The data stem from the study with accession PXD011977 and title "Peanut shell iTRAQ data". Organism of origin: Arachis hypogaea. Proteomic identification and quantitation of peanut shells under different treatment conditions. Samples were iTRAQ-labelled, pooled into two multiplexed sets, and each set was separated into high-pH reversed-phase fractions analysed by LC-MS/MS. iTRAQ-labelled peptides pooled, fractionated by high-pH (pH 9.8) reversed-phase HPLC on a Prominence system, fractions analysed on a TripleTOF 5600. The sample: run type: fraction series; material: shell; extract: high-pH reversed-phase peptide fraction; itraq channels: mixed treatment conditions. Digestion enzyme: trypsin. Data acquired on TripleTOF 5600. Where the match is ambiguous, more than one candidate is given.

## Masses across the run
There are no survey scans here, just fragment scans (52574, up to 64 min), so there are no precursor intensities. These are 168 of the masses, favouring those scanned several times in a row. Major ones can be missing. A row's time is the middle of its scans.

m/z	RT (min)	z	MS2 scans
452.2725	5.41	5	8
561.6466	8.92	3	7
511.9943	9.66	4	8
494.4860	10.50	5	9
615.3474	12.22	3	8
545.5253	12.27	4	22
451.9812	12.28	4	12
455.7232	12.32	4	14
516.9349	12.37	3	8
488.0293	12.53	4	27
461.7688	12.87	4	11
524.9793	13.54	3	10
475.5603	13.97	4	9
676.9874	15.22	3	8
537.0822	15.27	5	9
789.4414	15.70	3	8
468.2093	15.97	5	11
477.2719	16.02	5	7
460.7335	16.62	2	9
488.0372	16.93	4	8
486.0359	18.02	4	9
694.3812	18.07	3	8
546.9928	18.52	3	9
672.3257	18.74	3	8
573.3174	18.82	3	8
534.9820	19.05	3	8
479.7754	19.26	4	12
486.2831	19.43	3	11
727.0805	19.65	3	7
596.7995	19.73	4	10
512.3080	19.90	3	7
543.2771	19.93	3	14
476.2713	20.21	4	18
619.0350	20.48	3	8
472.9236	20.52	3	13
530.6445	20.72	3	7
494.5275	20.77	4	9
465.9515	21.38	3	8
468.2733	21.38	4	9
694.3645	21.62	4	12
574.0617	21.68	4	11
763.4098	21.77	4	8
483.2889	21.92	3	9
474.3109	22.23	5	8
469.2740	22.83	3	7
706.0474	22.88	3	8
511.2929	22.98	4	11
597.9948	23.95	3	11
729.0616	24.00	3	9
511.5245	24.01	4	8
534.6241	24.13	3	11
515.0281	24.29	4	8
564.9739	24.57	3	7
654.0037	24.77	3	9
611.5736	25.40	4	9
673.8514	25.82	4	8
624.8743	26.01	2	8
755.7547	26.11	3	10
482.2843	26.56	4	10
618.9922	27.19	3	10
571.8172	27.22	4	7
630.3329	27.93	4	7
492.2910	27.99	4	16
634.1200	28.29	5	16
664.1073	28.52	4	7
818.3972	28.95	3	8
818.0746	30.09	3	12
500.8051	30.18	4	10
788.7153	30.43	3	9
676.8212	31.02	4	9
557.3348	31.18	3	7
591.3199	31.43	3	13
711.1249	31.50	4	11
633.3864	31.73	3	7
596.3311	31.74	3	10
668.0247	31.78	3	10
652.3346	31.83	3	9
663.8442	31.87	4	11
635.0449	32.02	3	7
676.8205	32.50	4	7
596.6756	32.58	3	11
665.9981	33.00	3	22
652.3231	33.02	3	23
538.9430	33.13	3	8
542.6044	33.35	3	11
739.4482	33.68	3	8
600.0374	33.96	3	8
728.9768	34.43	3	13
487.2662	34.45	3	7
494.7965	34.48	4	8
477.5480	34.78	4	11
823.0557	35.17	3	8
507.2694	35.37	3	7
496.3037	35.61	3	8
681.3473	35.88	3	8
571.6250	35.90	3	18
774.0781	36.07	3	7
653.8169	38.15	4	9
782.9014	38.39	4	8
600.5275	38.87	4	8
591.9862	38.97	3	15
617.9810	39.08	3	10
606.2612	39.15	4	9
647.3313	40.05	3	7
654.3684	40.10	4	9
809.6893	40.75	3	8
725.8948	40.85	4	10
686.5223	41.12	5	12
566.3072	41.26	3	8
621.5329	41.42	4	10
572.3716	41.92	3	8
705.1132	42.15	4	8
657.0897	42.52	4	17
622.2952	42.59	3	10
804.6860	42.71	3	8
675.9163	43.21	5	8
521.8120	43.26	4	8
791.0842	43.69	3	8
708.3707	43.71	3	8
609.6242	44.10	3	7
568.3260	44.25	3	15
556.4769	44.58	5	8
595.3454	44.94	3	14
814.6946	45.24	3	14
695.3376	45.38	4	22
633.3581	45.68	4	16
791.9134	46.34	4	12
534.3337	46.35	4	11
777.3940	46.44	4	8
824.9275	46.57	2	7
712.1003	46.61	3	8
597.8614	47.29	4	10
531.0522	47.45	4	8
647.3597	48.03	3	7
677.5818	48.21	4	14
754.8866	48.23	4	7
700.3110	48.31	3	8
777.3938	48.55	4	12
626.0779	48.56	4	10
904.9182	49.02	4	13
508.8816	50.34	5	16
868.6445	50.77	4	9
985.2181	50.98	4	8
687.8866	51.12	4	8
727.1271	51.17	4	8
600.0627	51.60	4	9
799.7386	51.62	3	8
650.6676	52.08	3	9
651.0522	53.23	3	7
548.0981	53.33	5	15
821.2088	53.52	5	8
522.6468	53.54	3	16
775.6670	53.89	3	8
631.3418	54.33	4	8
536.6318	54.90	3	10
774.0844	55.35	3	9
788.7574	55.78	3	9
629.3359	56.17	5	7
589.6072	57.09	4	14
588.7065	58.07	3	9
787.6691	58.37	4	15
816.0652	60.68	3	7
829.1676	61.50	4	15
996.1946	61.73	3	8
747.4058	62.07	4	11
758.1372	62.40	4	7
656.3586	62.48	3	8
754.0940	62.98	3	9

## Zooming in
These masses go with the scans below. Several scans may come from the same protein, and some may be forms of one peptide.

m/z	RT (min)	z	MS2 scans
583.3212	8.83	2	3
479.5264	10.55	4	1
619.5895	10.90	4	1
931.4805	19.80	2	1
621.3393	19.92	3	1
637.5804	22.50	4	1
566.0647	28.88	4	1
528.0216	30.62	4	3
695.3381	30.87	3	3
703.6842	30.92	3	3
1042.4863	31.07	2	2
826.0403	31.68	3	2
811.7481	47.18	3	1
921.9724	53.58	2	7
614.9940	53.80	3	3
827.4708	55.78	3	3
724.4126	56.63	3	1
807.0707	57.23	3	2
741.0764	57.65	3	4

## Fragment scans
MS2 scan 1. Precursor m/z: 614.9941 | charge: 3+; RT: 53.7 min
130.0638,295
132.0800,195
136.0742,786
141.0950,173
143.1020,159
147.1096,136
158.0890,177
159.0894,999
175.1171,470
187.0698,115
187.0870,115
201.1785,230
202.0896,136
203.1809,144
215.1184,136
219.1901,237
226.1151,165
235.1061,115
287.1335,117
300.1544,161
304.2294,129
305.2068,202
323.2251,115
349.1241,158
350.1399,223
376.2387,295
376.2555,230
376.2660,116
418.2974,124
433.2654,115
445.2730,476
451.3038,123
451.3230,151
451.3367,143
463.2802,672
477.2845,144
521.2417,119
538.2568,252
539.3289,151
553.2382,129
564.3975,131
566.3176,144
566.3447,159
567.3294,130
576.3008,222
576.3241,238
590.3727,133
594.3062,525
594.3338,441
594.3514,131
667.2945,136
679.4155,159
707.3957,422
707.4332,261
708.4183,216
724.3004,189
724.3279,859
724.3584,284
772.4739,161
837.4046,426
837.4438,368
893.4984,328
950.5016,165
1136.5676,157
Rank 1: (itraq8)-ASMIWIIGEYAER, 99%
Source protein: Beta-adaptin-like protein (Ahy_A03g016193, A0A445E2J5)
Peaks accounted for:
mz,ion
159.0894,immonium W
724.3279,y6
136.0742,immonium Y
463.2802,b2
445.2730,b2-H2O
175.1171,y1
594.3338,b3
837.4046,y7
707.3957,b4
893.4984,b5
538.2568,y4
376.2555,b1
576.3008,b3-H2O
950.5016,y8
300.1544,internal IGE
1136.5676,y9
566.3176,a3
667.2945,y5
521.2417,y4-NH3
287.1335,y2-NH3
187.0698,internal GE
235.1061,internal YA

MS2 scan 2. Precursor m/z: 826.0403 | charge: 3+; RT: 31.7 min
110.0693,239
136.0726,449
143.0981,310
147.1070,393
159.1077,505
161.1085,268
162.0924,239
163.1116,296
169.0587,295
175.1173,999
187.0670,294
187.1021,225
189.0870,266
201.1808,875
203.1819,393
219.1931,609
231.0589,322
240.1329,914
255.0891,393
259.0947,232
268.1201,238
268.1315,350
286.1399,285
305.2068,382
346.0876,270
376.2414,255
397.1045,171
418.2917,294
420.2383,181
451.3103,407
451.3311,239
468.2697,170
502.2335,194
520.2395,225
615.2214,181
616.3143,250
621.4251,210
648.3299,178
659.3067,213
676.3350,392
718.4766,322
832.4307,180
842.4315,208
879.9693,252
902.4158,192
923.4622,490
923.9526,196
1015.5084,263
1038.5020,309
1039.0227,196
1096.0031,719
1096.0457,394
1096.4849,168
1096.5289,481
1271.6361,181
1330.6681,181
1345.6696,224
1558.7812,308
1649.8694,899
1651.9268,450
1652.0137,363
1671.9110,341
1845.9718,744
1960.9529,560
Rank 1: (ac)-GSVDDDSSLVEQGLLQDEESRR, 90%
Source protein: Protein NRT1/ PTR FAMILY 8.3 (Ahy_B03g061979, A0A444ZSS3)
Peaks accounted for:
mz,ion
175.1173,y1
1096.0031,y19++
1960.9529,y17
923.4622,y16++
676.3350,y5
268.1315,b3-H2O
1038.5020,y18++
1558.7812,y13
169.0587,b2-H2O
286.1399,b3
346.0876,internal DDD
659.3067,y5-NH3
1330.6681,y11

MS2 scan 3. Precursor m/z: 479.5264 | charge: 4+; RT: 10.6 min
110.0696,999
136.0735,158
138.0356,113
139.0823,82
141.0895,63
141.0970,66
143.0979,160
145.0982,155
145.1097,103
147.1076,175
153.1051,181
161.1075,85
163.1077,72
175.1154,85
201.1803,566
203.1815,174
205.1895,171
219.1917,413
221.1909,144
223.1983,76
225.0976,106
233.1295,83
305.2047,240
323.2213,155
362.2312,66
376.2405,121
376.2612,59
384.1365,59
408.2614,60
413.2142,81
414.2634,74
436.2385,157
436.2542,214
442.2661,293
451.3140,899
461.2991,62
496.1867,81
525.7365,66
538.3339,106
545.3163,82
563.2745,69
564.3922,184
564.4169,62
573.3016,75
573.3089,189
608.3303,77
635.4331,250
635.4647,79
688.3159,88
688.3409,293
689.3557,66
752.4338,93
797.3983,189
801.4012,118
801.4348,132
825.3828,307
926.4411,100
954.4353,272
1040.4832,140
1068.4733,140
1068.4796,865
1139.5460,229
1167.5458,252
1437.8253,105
Rank 1: (itraq8)-HMDHENVIALK(itraq8), 99%
Source protein: Mitogen-activated protein kinase (Ahy_A04g018111, A0A444ZMP3)
Peaks accounted for:
mz,ion
110.0696,immonium H
451.3140,y1
1068.4796,b6
825.3828,b4
442.2661,b1
688.3409,b3
954.4353,b5
1167.5458,b7
635.4331,y3
1139.5460,a7
573.3089,b2
797.3983,a4
564.3922,y2
1040.4832,a6
926.4411,a5
545.3163,a2
525.7365,b6-H2O++

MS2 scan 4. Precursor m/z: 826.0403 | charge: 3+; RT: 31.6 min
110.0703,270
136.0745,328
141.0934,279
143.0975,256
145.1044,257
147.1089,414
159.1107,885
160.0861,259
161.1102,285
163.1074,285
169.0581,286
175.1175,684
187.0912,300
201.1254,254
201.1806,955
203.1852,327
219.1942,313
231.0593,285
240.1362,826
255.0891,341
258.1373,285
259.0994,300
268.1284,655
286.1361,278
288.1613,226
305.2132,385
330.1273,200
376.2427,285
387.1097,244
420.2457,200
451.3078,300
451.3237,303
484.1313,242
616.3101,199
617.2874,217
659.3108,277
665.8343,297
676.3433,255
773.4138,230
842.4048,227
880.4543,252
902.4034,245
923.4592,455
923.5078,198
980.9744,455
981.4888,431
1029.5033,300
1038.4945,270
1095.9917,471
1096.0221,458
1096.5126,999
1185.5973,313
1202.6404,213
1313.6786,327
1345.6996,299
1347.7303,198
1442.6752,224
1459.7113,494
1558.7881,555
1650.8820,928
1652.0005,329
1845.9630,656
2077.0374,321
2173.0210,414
The same precursor as scan 2 and at about the same time. Shared peaks include that scan's b3, y1, y5, y13, y16++, y18++ and y19++.
Rank 1: (ac)-GSVDDDSSLVEQGLLQDEESRR, 90%
Source protein: Protein NRT1/ PTR FAMILY 8.3 (Ahy_B03g061979, A0A444ZSS3)
Peaks accounted for:
mz,ion
175.1175,y1
1845.9630,y16
268.1284,b3-H2O
1558.7881,y13
1459.7113,y12
1096.0221,y19++
980.9744,y17++
923.4592,y16++
2173.0210,y19-H2O
1185.5973,y10-NH3
1029.5033,y18-H2O++
665.8343,y11++
169.0581,b2-H2O
286.1361,b3
659.3108,y5-NH3
1038.4945,y18++
676.3433,y5
902.4034,y7-NH3
1442.6752,y12-NH3
330.1273,internal VDD

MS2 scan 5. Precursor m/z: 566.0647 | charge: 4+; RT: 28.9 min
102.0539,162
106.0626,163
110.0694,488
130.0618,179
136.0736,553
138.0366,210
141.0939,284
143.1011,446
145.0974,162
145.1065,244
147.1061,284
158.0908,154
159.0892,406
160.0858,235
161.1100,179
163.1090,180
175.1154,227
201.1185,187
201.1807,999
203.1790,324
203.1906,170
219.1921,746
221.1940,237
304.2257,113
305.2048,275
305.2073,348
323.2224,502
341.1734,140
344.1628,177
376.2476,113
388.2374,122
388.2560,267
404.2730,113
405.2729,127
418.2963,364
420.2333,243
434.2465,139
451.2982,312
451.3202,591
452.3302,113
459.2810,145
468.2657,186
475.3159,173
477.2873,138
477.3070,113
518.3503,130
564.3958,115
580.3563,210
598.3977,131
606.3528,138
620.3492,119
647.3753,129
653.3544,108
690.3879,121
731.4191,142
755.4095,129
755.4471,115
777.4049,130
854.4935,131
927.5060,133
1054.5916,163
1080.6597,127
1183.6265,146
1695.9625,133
Rank 1: (itraq8)-LHAEVAEEAIAGWEK(itraq8), 99%
Source protein: Filament-like plant protein (Ahy_Scaffold5g107772, A0A444WQ55)
Peaks accounted for:
mz,ion
451.3202,y1
110.0694,immonium H
159.0892,immonium W
418.2963,b1
580.3563,y2
1054.5916,b7
102.0539,immonium E
1183.6265,b8
598.3977,a3
854.4935,b5
755.4471,b4

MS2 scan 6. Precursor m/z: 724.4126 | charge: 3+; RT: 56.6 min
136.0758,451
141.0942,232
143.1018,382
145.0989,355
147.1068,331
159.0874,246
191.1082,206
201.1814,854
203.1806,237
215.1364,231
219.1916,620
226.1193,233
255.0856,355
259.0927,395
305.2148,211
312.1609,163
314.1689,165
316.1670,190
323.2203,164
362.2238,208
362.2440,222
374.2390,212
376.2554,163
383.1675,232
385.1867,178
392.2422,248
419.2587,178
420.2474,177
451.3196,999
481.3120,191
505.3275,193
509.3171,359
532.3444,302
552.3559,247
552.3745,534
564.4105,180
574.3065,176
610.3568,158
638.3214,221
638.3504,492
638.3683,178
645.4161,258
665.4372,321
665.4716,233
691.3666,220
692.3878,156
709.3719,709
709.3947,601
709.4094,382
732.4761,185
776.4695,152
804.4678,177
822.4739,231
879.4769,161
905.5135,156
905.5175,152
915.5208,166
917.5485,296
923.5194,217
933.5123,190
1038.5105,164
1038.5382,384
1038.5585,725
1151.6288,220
Rank 1: (itraq8)-GFEALTDIQNLLTK(itraq8), 99%
Source protein: Poly [ADP-ribose] polymerase (Ahy_B06g079884, A0A444YGG5)
Peaks accounted for:
mz,ion
451.3196,y1
709.3719,b4
552.3745,y2
638.3504,b3
1038.5382,b7
665.4372,y3
822.4739,b5
1151.6288,b8
691.3666,b4-H2O
923.5194,b6
305.2148,tag ion
481.3120,a2
804.4678,b5-H2O
610.3568,a3
905.5135,b6-H2O
905.5175,y13++

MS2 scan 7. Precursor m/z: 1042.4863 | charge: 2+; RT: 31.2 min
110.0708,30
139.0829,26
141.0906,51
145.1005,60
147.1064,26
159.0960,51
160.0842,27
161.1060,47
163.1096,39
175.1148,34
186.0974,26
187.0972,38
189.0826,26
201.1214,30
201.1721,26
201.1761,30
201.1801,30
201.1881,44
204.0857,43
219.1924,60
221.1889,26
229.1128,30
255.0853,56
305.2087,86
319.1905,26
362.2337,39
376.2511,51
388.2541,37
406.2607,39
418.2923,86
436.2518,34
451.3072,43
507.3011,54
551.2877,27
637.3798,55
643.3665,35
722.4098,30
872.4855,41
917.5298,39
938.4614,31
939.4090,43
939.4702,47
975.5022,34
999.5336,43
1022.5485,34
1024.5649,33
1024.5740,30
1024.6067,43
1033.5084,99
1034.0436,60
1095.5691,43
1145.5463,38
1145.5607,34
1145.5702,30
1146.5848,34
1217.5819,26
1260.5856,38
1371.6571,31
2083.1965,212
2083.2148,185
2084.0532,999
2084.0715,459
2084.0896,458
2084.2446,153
Rank 1: (itraq8)-TTSETDFMTEYVVTR, 90%
Source protein: Mitogen-activated protein kinase (Ahy_A04g018111, A0A444ZMP3)
Peaks accounted for:
mz,ion
1033.5084,prec-H2O++
507.3011,b2
939.4702,b6
406.2607,b1
1260.5856,y10
1145.5702,y9
1217.5819,b8

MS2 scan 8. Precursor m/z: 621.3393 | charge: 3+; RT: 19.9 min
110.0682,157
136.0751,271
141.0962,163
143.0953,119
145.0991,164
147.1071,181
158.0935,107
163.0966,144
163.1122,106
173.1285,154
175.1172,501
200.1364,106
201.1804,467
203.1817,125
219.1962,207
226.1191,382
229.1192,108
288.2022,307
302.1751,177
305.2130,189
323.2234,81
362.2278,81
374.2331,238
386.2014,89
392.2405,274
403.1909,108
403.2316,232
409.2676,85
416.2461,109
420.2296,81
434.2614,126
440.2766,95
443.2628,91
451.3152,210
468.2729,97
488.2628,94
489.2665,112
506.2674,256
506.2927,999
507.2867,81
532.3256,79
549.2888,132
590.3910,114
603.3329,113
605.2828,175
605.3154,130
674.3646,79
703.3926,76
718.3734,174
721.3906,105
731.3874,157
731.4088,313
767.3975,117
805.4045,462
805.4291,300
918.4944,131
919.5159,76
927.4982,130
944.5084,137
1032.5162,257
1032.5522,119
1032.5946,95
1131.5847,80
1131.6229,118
Rank 1: (itraq8)-SNPQVNISLSDVER, 99%
Source protein: Actin-related protein 7 (Ahy_B03g067425, A0A445A6V1)
Peaks accounted for:
mz,ion
506.2927,b2
175.1172,y1
805.4045,y7
731.4088,b4
392.2405,b1
1032.5162,y9
403.2316,y3
305.2130,tag ion
605.2828,y5
718.3734,y6
944.5084,b6
918.4944,y8
927.4982,b6-NH3
603.3329,b3
489.2665,b2-NH3
158.0935,y1-NH3
386.2014,y3-NH3
1131.5847,y10

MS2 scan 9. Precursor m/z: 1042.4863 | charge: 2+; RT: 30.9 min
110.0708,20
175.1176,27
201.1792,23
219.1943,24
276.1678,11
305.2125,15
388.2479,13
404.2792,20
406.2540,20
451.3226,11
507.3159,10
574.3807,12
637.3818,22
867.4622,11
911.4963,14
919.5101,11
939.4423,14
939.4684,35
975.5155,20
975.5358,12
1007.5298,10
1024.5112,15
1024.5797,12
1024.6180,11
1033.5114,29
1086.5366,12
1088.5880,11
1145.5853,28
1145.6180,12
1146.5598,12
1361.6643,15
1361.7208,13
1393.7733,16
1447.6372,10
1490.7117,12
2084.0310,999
The same precursor as scan 7 and at about the same time. The peaks in common include scan 7's b1, b6 and y9.
Rank 1: (itraq8)-TTSETDFMTEYVVTR, 90%
Source protein: Mitogen-activated protein kinase (Ahy_A04g018111, A0A444ZMP3)
Peaks accounted for:
mz,ion
2084.0310,prec
939.4684,b6
1033.5114,prec-H2O++
1145.5853,y9
175.1176,y1
637.3818,y5
406.2540,b1
1361.6643,y11
1086.5366,b7
1490.7117,y12
276.1678,y2
867.4622,y7
1447.6372,b10
507.3159,b2

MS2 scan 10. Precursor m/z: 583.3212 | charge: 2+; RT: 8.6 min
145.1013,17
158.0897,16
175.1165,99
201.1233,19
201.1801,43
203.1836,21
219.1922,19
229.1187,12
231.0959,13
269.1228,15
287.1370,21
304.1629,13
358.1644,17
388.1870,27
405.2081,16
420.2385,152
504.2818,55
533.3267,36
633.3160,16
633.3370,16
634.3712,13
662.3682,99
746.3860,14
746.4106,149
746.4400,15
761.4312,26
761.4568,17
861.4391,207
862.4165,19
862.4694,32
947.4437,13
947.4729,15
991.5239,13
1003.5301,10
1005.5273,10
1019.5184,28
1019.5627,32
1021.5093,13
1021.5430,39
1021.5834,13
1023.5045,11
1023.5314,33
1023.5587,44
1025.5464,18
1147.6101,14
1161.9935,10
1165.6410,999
Rank 1: (itraq8)-DLEVTER, 99%
Source protein: Beta-galactosidase (Ahy_A09g041488, A0A445BCW3)
Peaks accounted for:
mz,ion
1165.6410,prec
420.2385,b1
746.4106,y6
175.1165,y1
662.3682,b3
504.2818,y4
533.3267,b2
862.4694,b5
388.1870,y3-NH3
761.4312,b4
287.1370,y2-NH3
158.0897,y1-NH3
405.2081,y3
633.3160,y5
304.1629,y2
991.5239,b6
634.3712,a3

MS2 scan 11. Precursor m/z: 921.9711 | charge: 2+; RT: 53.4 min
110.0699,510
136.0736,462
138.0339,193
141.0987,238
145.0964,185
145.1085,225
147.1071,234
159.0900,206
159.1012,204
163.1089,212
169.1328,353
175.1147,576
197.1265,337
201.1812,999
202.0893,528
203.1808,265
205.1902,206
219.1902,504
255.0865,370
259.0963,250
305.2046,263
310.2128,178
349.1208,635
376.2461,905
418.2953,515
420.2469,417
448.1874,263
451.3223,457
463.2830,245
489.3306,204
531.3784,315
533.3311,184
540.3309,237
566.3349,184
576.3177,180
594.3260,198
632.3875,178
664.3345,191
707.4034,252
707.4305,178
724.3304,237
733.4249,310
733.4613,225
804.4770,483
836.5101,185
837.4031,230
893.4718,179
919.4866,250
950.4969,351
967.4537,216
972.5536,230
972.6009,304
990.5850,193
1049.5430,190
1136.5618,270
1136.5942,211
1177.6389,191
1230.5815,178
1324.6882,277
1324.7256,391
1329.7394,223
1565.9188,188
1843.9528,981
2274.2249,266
Same neutral mass as scan 1, at another charge and at about the same time. Shared peaks include scan 1's b1, b2, b3, b4, y6, y7, y8 and y9.
Rank 1: (itraq8)-ASMIWIIGEYAER, 99%
Source protein: Beta-adaptin-like protein (Ahy_A03g016193, A0A445E2J5)
Peaks accounted for:
mz,ion
376.2461,b1
136.0736,immonium Y
950.4969,y8
1136.5618,y9
707.4034,b4
463.2830,b2
724.3304,y6
837.4031,y7
159.0900,immonium W
594.3260,b3
566.3349,a3
576.3177,b3-H2O
893.4718,b5

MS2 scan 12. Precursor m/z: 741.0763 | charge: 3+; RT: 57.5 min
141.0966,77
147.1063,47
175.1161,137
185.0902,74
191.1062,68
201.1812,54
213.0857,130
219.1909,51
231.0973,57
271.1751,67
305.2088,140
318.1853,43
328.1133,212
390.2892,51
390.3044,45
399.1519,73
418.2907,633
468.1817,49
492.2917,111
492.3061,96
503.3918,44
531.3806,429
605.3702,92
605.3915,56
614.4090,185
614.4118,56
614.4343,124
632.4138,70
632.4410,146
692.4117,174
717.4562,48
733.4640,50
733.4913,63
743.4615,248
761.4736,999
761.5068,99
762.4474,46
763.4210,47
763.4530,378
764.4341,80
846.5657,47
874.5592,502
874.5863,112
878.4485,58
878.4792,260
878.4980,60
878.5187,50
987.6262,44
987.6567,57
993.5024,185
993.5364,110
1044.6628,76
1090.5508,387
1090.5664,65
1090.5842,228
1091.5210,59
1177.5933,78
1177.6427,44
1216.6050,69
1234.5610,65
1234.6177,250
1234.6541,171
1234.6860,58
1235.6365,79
Rank 1: (itraq8)-LITELIGSPDDASLGFLR, 99%
Source protein: Mitogen-activated protein kinase (Ahy_A04g018111, A0A444ZMP3)
Peaks accounted for:
mz,ion
761.4736,b4
418.2907,b1
874.5592,b5
531.3806,b2
1090.5508,y10
763.4530,y7
878.4792,y8
1234.6177,y12
743.4615,b4-H2O
328.1133,internal PDD
993.5024,y9
692.4117,y6
632.4410,b3
175.1161,y1
213.0857,internal PD
492.2917,y4
605.3702,y5
1177.5933,y11
1044.6628,b7
399.1519,internal PDDA
1216.6050,y12-H2O
271.1751,y2-NH3
231.0973,internal TE
614.4118,b3-H2O
846.5657,a5
390.3044,a1
503.3918,a2
987.6262,b6

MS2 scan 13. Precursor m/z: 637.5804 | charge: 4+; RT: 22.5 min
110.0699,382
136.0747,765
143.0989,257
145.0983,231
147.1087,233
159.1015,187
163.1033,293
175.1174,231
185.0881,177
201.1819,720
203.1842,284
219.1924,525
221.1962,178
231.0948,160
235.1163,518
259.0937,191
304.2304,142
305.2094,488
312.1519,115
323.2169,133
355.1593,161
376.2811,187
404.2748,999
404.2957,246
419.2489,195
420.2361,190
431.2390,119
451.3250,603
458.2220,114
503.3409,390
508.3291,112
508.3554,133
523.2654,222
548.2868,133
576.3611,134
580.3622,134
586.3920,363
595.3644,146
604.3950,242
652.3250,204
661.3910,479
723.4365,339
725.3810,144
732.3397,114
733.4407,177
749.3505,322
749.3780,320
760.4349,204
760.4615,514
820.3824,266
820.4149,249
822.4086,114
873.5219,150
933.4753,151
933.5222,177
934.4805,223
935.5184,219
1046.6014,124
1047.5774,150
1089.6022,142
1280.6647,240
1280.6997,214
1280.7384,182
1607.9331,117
Rank 1: (itraq8)-VVTEADGYQPHLIAPEQGYR, 95%
Source protein: Dynamin-related protein 1C (Ahy_B03g062456, A0A444ZU90)
Peaks accounted for:
mz,ion
404.2748,b1
136.0747,immonium Y
305.2094,tag ion
503.3409,b2
110.0699,immonium H
586.3920,b3-H2O
749.3505,y6
820.3824,y7
604.3950,b3
1280.6647,y11
175.1174,y1
523.2654,y4
376.2811,a1
733.4407,b4
355.1593,internal PEQ
933.4753,y8
732.3397,y6-NH3

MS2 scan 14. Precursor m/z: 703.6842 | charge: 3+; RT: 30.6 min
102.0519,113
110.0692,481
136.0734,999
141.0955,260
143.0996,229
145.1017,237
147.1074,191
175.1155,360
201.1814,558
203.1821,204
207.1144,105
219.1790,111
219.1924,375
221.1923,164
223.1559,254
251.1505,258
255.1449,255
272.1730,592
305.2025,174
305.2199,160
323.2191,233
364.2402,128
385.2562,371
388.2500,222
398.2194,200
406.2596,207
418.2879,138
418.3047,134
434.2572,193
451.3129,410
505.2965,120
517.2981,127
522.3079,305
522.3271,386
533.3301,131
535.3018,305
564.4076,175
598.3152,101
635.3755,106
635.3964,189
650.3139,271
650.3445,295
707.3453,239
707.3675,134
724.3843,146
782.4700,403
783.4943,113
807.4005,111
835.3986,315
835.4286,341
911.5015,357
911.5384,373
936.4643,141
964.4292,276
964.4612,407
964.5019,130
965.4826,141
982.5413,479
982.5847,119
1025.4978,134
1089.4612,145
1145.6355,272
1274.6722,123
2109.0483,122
Rank 1: (itraq8)-TEDGQEYAEFLHLPR, 99%
Source protein: Dynamin-related protein 1C (Ahy_B03g062456, A0A444ZU90)
Peaks accounted for:
mz,ion
136.0734,immonium Y
272.1730,y2
110.0692,immonium H
982.5413,y8
964.4612,b6
782.4700,y6
385.2562,y3
175.1155,y1
911.5015,y7
835.3986,b5
522.3079,y4
535.3018,b2
251.1505,internal LH
255.1449,y2-NH3
223.1559,internal LH-CO
707.3453,b4
406.2596,b1
398.2194,internal FLH
635.3964,y5
517.2981,b2-H2O
1274.6722,y10
2109.0483,prec
505.2965,y4-NH3

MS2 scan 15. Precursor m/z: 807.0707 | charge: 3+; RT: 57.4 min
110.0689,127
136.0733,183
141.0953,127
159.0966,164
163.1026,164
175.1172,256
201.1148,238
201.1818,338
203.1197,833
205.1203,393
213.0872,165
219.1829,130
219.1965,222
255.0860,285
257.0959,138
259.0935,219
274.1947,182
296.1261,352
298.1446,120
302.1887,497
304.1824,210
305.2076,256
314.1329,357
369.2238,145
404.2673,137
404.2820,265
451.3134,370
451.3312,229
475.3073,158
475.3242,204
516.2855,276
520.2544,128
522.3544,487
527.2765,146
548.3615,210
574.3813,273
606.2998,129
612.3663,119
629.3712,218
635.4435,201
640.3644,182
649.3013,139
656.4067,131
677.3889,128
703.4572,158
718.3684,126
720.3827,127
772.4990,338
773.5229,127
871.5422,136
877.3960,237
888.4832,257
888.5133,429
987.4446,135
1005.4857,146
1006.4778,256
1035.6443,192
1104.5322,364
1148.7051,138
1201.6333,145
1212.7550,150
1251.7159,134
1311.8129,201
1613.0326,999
Rank 1: (itraq8)-VAVEGQPDTIVQDIEN(deam)MVR at M+1, 90%
Source protein: Dynamin-related protein 1C (Ahy_B03g062456, A0A444ZU90)
Peaks accounted for:
mz,ion
203.1197,y3++
888.5133,b6
1104.5322,y9
314.1329,internal PDT
296.1261,internal PDT-H2O
574.3813,b3
404.2820,b1
175.1172,y1
877.3960,y7
475.3242,b2
1005.4857,y8
1201.6333,b9
649.3013,y5
987.4446,y8-H2O
520.2544,y4

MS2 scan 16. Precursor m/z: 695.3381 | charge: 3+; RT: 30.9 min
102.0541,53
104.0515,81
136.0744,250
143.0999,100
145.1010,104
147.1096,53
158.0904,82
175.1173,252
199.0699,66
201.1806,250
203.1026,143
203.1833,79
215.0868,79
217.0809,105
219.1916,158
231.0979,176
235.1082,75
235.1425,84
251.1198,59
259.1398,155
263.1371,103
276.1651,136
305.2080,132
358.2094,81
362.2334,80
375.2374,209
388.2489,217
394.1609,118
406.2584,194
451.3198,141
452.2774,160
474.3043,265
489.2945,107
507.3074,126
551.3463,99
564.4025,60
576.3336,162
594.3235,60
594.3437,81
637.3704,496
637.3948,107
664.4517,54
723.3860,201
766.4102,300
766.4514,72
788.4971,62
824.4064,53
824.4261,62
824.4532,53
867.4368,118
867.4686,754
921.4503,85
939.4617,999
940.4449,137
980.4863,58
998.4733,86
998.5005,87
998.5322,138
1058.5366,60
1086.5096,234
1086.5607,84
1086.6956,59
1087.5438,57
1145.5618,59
Same neutral mass as scan 7, in a different charge state and at about the same time. The peaks in common include scan 7's b1, b2, b6 and y9.
Rank 1: (itraq8)-TTSETDFMTEYVVTR, 99%
Source protein: Mitogen-activated protein kinase (Ahy_A04g018111, A0A444ZMP3)
Peaks accounted for:
mz,ion
939.4617,b6
867.4686,y7
637.3704,y5
766.4102,y6
474.3043,y4
175.1173,y1
136.0744,immonium Y
1086.5096,b7
375.2374,y3
723.3860,b4
406.2584,b1
231.0979,internal ET
576.3336,b3-H2O
259.1398,y2-NH3
203.1026,internal ET-CO
276.1651,y2
507.3074,b2
394.1609,internal TEY
489.2945,b2-H2O
217.0809,internal SE
263.1371,internal YV
998.5005,y8
921.4503,b6-H2O
235.1425,internal YV-CO
158.0904,y1-NH3
358.2094,y3-NH3
594.3437,b3
104.0515,immonium M
199.0699,internal SE-H2O
824.4261,b5
1058.5366,a7
1145.5618,y9
980.4863,y8-H2O
102.0541,immonium E

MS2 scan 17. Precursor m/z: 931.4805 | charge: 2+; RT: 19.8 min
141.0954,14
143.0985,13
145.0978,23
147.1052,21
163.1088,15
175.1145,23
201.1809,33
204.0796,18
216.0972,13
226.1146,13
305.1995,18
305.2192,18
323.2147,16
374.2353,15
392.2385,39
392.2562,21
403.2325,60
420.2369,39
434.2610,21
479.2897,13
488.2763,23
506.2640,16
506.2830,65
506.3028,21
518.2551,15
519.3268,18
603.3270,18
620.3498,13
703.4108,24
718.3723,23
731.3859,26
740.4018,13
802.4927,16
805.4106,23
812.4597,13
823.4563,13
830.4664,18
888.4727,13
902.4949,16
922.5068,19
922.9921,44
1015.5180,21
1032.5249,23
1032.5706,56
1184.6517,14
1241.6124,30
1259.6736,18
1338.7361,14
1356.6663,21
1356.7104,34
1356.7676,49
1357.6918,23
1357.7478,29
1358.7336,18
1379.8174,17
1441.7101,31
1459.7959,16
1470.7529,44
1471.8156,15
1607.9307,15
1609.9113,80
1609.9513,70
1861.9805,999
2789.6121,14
The same neutral mass as scan 8, in a different charge state and at about the same time. The peaks in common include scan 8's b1, b2, y3, y6, y7 and y9.
Rank 1: (itraq8)-SNPQVNISLSDVER, 99%
Source protein: Actin-related protein 7 (Ahy_B03g067425, A0A445A6V1)
Peaks accounted for:
mz,ion
1861.9805,prec
506.2830,b2
403.2325,y3
922.9921,prec-NH3++
1470.7529,y13
392.2385,b1
1356.7104,y12
731.3859,b4
805.4106,y7
1032.5249,y9
488.2763,b2-H2O
718.3723,y6
1015.5180,y9-NH3
922.5068,prec-H2O++
830.4664,b5
1259.6736,y11
1459.7959,b11
518.2551,y4
812.4597,b5-H2O

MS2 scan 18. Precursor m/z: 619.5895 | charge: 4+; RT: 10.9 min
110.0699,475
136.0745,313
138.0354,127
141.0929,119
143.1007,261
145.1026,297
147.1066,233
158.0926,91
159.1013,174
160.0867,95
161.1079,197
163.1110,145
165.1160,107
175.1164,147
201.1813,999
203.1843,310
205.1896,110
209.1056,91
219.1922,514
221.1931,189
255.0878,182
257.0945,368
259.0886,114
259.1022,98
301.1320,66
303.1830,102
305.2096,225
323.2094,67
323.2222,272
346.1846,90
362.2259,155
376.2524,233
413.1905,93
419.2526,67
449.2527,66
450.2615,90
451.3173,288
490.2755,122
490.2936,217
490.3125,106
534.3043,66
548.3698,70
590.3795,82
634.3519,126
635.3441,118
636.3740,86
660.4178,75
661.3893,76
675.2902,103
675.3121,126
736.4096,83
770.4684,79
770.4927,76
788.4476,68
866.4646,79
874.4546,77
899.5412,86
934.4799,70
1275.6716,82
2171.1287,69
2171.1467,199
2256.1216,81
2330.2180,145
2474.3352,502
Rank 1: (itraq8)-ANFNDK(itraq8)YDEYRK(itraq8), 90%
Source protein: RING-type domain-containing protein (Ahy_A03g016481, A0A445E3E9)
Peaks accounted for:
mz,ion
136.0745,immonium Y
451.3173,y1
376.2524,b1
490.2936,b2
450.2615,y4++
899.5412,y4
770.4927,y3

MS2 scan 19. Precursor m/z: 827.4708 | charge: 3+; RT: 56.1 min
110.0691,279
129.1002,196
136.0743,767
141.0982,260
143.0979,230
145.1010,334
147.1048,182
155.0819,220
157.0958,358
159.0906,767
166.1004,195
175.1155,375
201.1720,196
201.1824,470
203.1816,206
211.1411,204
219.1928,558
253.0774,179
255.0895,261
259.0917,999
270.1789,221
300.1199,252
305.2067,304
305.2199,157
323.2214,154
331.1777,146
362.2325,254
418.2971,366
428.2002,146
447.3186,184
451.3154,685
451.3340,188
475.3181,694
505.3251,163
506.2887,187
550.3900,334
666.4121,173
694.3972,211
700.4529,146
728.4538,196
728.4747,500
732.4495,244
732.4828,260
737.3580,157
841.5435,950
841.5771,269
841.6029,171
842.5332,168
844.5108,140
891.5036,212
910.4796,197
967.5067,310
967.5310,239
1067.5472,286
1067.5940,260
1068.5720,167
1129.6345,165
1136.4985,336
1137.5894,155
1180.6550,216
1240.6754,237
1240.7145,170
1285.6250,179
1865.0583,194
Rank 1: (itraq8)-LSQVNISENQNVIIAQHIR, 55%
Source protein: GBF-interacting protein 1 N-terminal domain-containing protein (DS421_19g647170, A0A6B9V6C6), if the peptide is right
Peaks accounted for:
mz,ion
175.1155,y1
418.2971,b1
110.0691,immonium H
732.4495,b4
505.3251,b2

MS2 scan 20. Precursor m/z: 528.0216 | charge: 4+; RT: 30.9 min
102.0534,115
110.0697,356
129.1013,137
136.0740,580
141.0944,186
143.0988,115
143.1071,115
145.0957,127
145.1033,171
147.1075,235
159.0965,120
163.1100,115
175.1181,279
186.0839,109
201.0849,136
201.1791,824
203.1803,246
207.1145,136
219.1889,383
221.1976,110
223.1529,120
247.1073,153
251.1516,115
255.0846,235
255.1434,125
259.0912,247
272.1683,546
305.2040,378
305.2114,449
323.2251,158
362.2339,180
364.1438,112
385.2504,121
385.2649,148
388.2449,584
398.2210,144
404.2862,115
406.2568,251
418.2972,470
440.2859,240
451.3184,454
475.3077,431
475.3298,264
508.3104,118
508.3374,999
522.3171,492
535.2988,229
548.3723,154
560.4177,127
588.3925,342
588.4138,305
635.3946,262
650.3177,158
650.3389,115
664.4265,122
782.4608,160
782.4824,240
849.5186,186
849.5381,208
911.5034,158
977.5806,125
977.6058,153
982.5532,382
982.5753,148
The same neutral mass as scan 14, at another charge and at about the same time. Shared peaks include scan 14's y1, y2, y3, y4, y5, y6, y7 and y8.
Rank 1: (itraq8)-TEDGQEYAEFLHLPR, 99%
Source protein: Dynamin-related protein 1C (Ahy_B03g062456, A0A444ZU90)
Peaks accounted for:
mz,ion
136.0740,immonium Y
272.1683,y2
522.3171,y4
305.2114,tag ion
982.5532,y8
110.0697,immonium H
175.1181,y1
635.3946,y5
406.2568,b1
535.2988,b2
782.4608,y6
911.5034,y7
650.3177,b3
255.1434,y2-NH3
385.2504,y3
102.0534,immonium E

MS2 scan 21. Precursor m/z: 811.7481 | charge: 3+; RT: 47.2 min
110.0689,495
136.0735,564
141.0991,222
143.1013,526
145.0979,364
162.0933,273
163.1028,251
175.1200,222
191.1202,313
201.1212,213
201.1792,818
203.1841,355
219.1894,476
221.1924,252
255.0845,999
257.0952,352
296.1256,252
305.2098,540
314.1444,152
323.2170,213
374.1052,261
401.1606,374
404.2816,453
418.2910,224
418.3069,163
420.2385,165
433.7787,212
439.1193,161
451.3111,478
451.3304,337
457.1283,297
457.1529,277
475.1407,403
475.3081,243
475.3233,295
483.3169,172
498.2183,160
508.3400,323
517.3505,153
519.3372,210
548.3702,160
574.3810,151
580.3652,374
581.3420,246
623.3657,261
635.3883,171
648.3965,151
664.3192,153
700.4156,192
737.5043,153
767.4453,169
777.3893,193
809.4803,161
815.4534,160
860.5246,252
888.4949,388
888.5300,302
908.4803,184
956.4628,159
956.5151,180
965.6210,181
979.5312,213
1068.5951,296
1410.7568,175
Rank 1: (itraq8)-VAVEGQPDTIVQDIENM(ox)VR, 90%
Source protein: Dynamin-related protein 1C (Ahy_B03g062456, A0A444ZU90)
Peaks accounted for:
mz,ion
404.2816,b1
888.4949,b6
475.3233,b2
175.1200,y1
777.3893,y6
664.3192,y5
574.3810,b3

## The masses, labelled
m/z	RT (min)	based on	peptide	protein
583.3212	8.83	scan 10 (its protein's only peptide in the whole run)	(itraq8)-DLEVTER	Beta-galactosidase (A0A445BCW3) (rests on one peptide)
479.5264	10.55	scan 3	(itraq8)-HMDHENVIALK(itraq8)	Mitogen-activated protein kinase (A0A444ZMP3)
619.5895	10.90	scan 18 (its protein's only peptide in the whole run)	(itraq8)-ANFNDK(itraq8)YDEYRK(itraq8)	RING-type domain-containing protein (A0A445E3E9) (rests on one peptide)
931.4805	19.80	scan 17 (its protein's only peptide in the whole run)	(itraq8)-SNPQVNISLSDVER	Actin-related protein 7 (A0A445A6V1) (rests on one peptide)
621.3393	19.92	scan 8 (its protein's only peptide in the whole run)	(itraq8)-SNPQVNISLSDVER	Actin-related protein 7 (A0A445A6V1) (rests on one peptide)
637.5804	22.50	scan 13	(itraq8)-VVTEADGYQPHLIAPEQGYR	Dynamin-related protein 1C (A0A444ZU90)
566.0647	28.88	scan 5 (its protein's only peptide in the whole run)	(itraq8)-LHAEVAEEAIAGWEK(itraq8)	Filament-like plant protein (A0A444WQ55) (rests on one peptide)
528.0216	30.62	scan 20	(itraq8)-TEDGQEYAEFLHLPR	Dynamin-related protein 1C (A0A444ZU90)
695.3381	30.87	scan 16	(itraq8)-TTSETDFMTEYVVTR	Mitogen-activated protein kinase (A0A444ZMP3)
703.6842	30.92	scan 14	(itraq8)-TEDGQEYAEFLHLPR	Dynamin-related protein 1C (A0A444ZU90)
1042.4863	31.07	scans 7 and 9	(itraq8)-TTSETDFMTEYVVTR	Mitogen-activated protein kinase (A0A444ZMP3)
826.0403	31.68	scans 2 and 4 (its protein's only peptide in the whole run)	(ac)-GSVDDDSSLVEQGLLQDEESRR	Protein NRT1/ PTR FAMILY 8.3 (A0A444ZSS3) (rests on one peptide)
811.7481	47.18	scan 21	(itraq8)-VAVEGQPDTIVQDIENM(ox)VR	Dynamin-related protein 1C (A0A444ZU90)
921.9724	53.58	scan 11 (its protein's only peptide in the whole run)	(itraq8)-ASMIWIIGEYAER	Beta-adaptin-like protein (A0A445E2J5) (rests on one peptide)
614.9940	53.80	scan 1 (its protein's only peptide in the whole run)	(itraq8)-ASMIWIIGEYAER	Beta-adaptin-like protein (A0A445E2J5) (rests on one peptide)
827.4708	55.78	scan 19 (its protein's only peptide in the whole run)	(itraq8)-LSQVNISENQNVIIAQHIR (uncertain)	GBF-interacting protein 1 N-terminal domain-containing protein (A0A6B9V6C6), if the peptide is right (rests on one peptide)
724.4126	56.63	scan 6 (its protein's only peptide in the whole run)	(itraq8)-GFEALTDIQNLLTK(itraq8)	Poly [ADP-ribose] polymerase (A0A444YGG5) (rests on one peptide)
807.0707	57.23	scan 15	(itraq8)-VAVEGQPDTIVQDIEN(deam)MVR at M+1	Dynamin-related protein 1C (A0A444ZU90)
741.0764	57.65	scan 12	(itraq8)-LITELIGSPDDASLGFLR	Mitogen-activated protein kinase (A0A444ZMP3)

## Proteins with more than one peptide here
- Scans 3, 7, 9, 12 and 16: 3 peptides of Mitogen-activated protein kinase (Ahy_A04g018111, A0A444ZMP3). These scans cover residues 95-105, 192-206 and 254-271 of its 376 residues.
- Scans 13, 14, 15, 20 and 21: 3 peptides of Dynamin-related protein 1C (Ahy_B03g062456, A0A444ZU90). These scans cover residues 80-94, 149-167 and 389-408 of its 625 residues.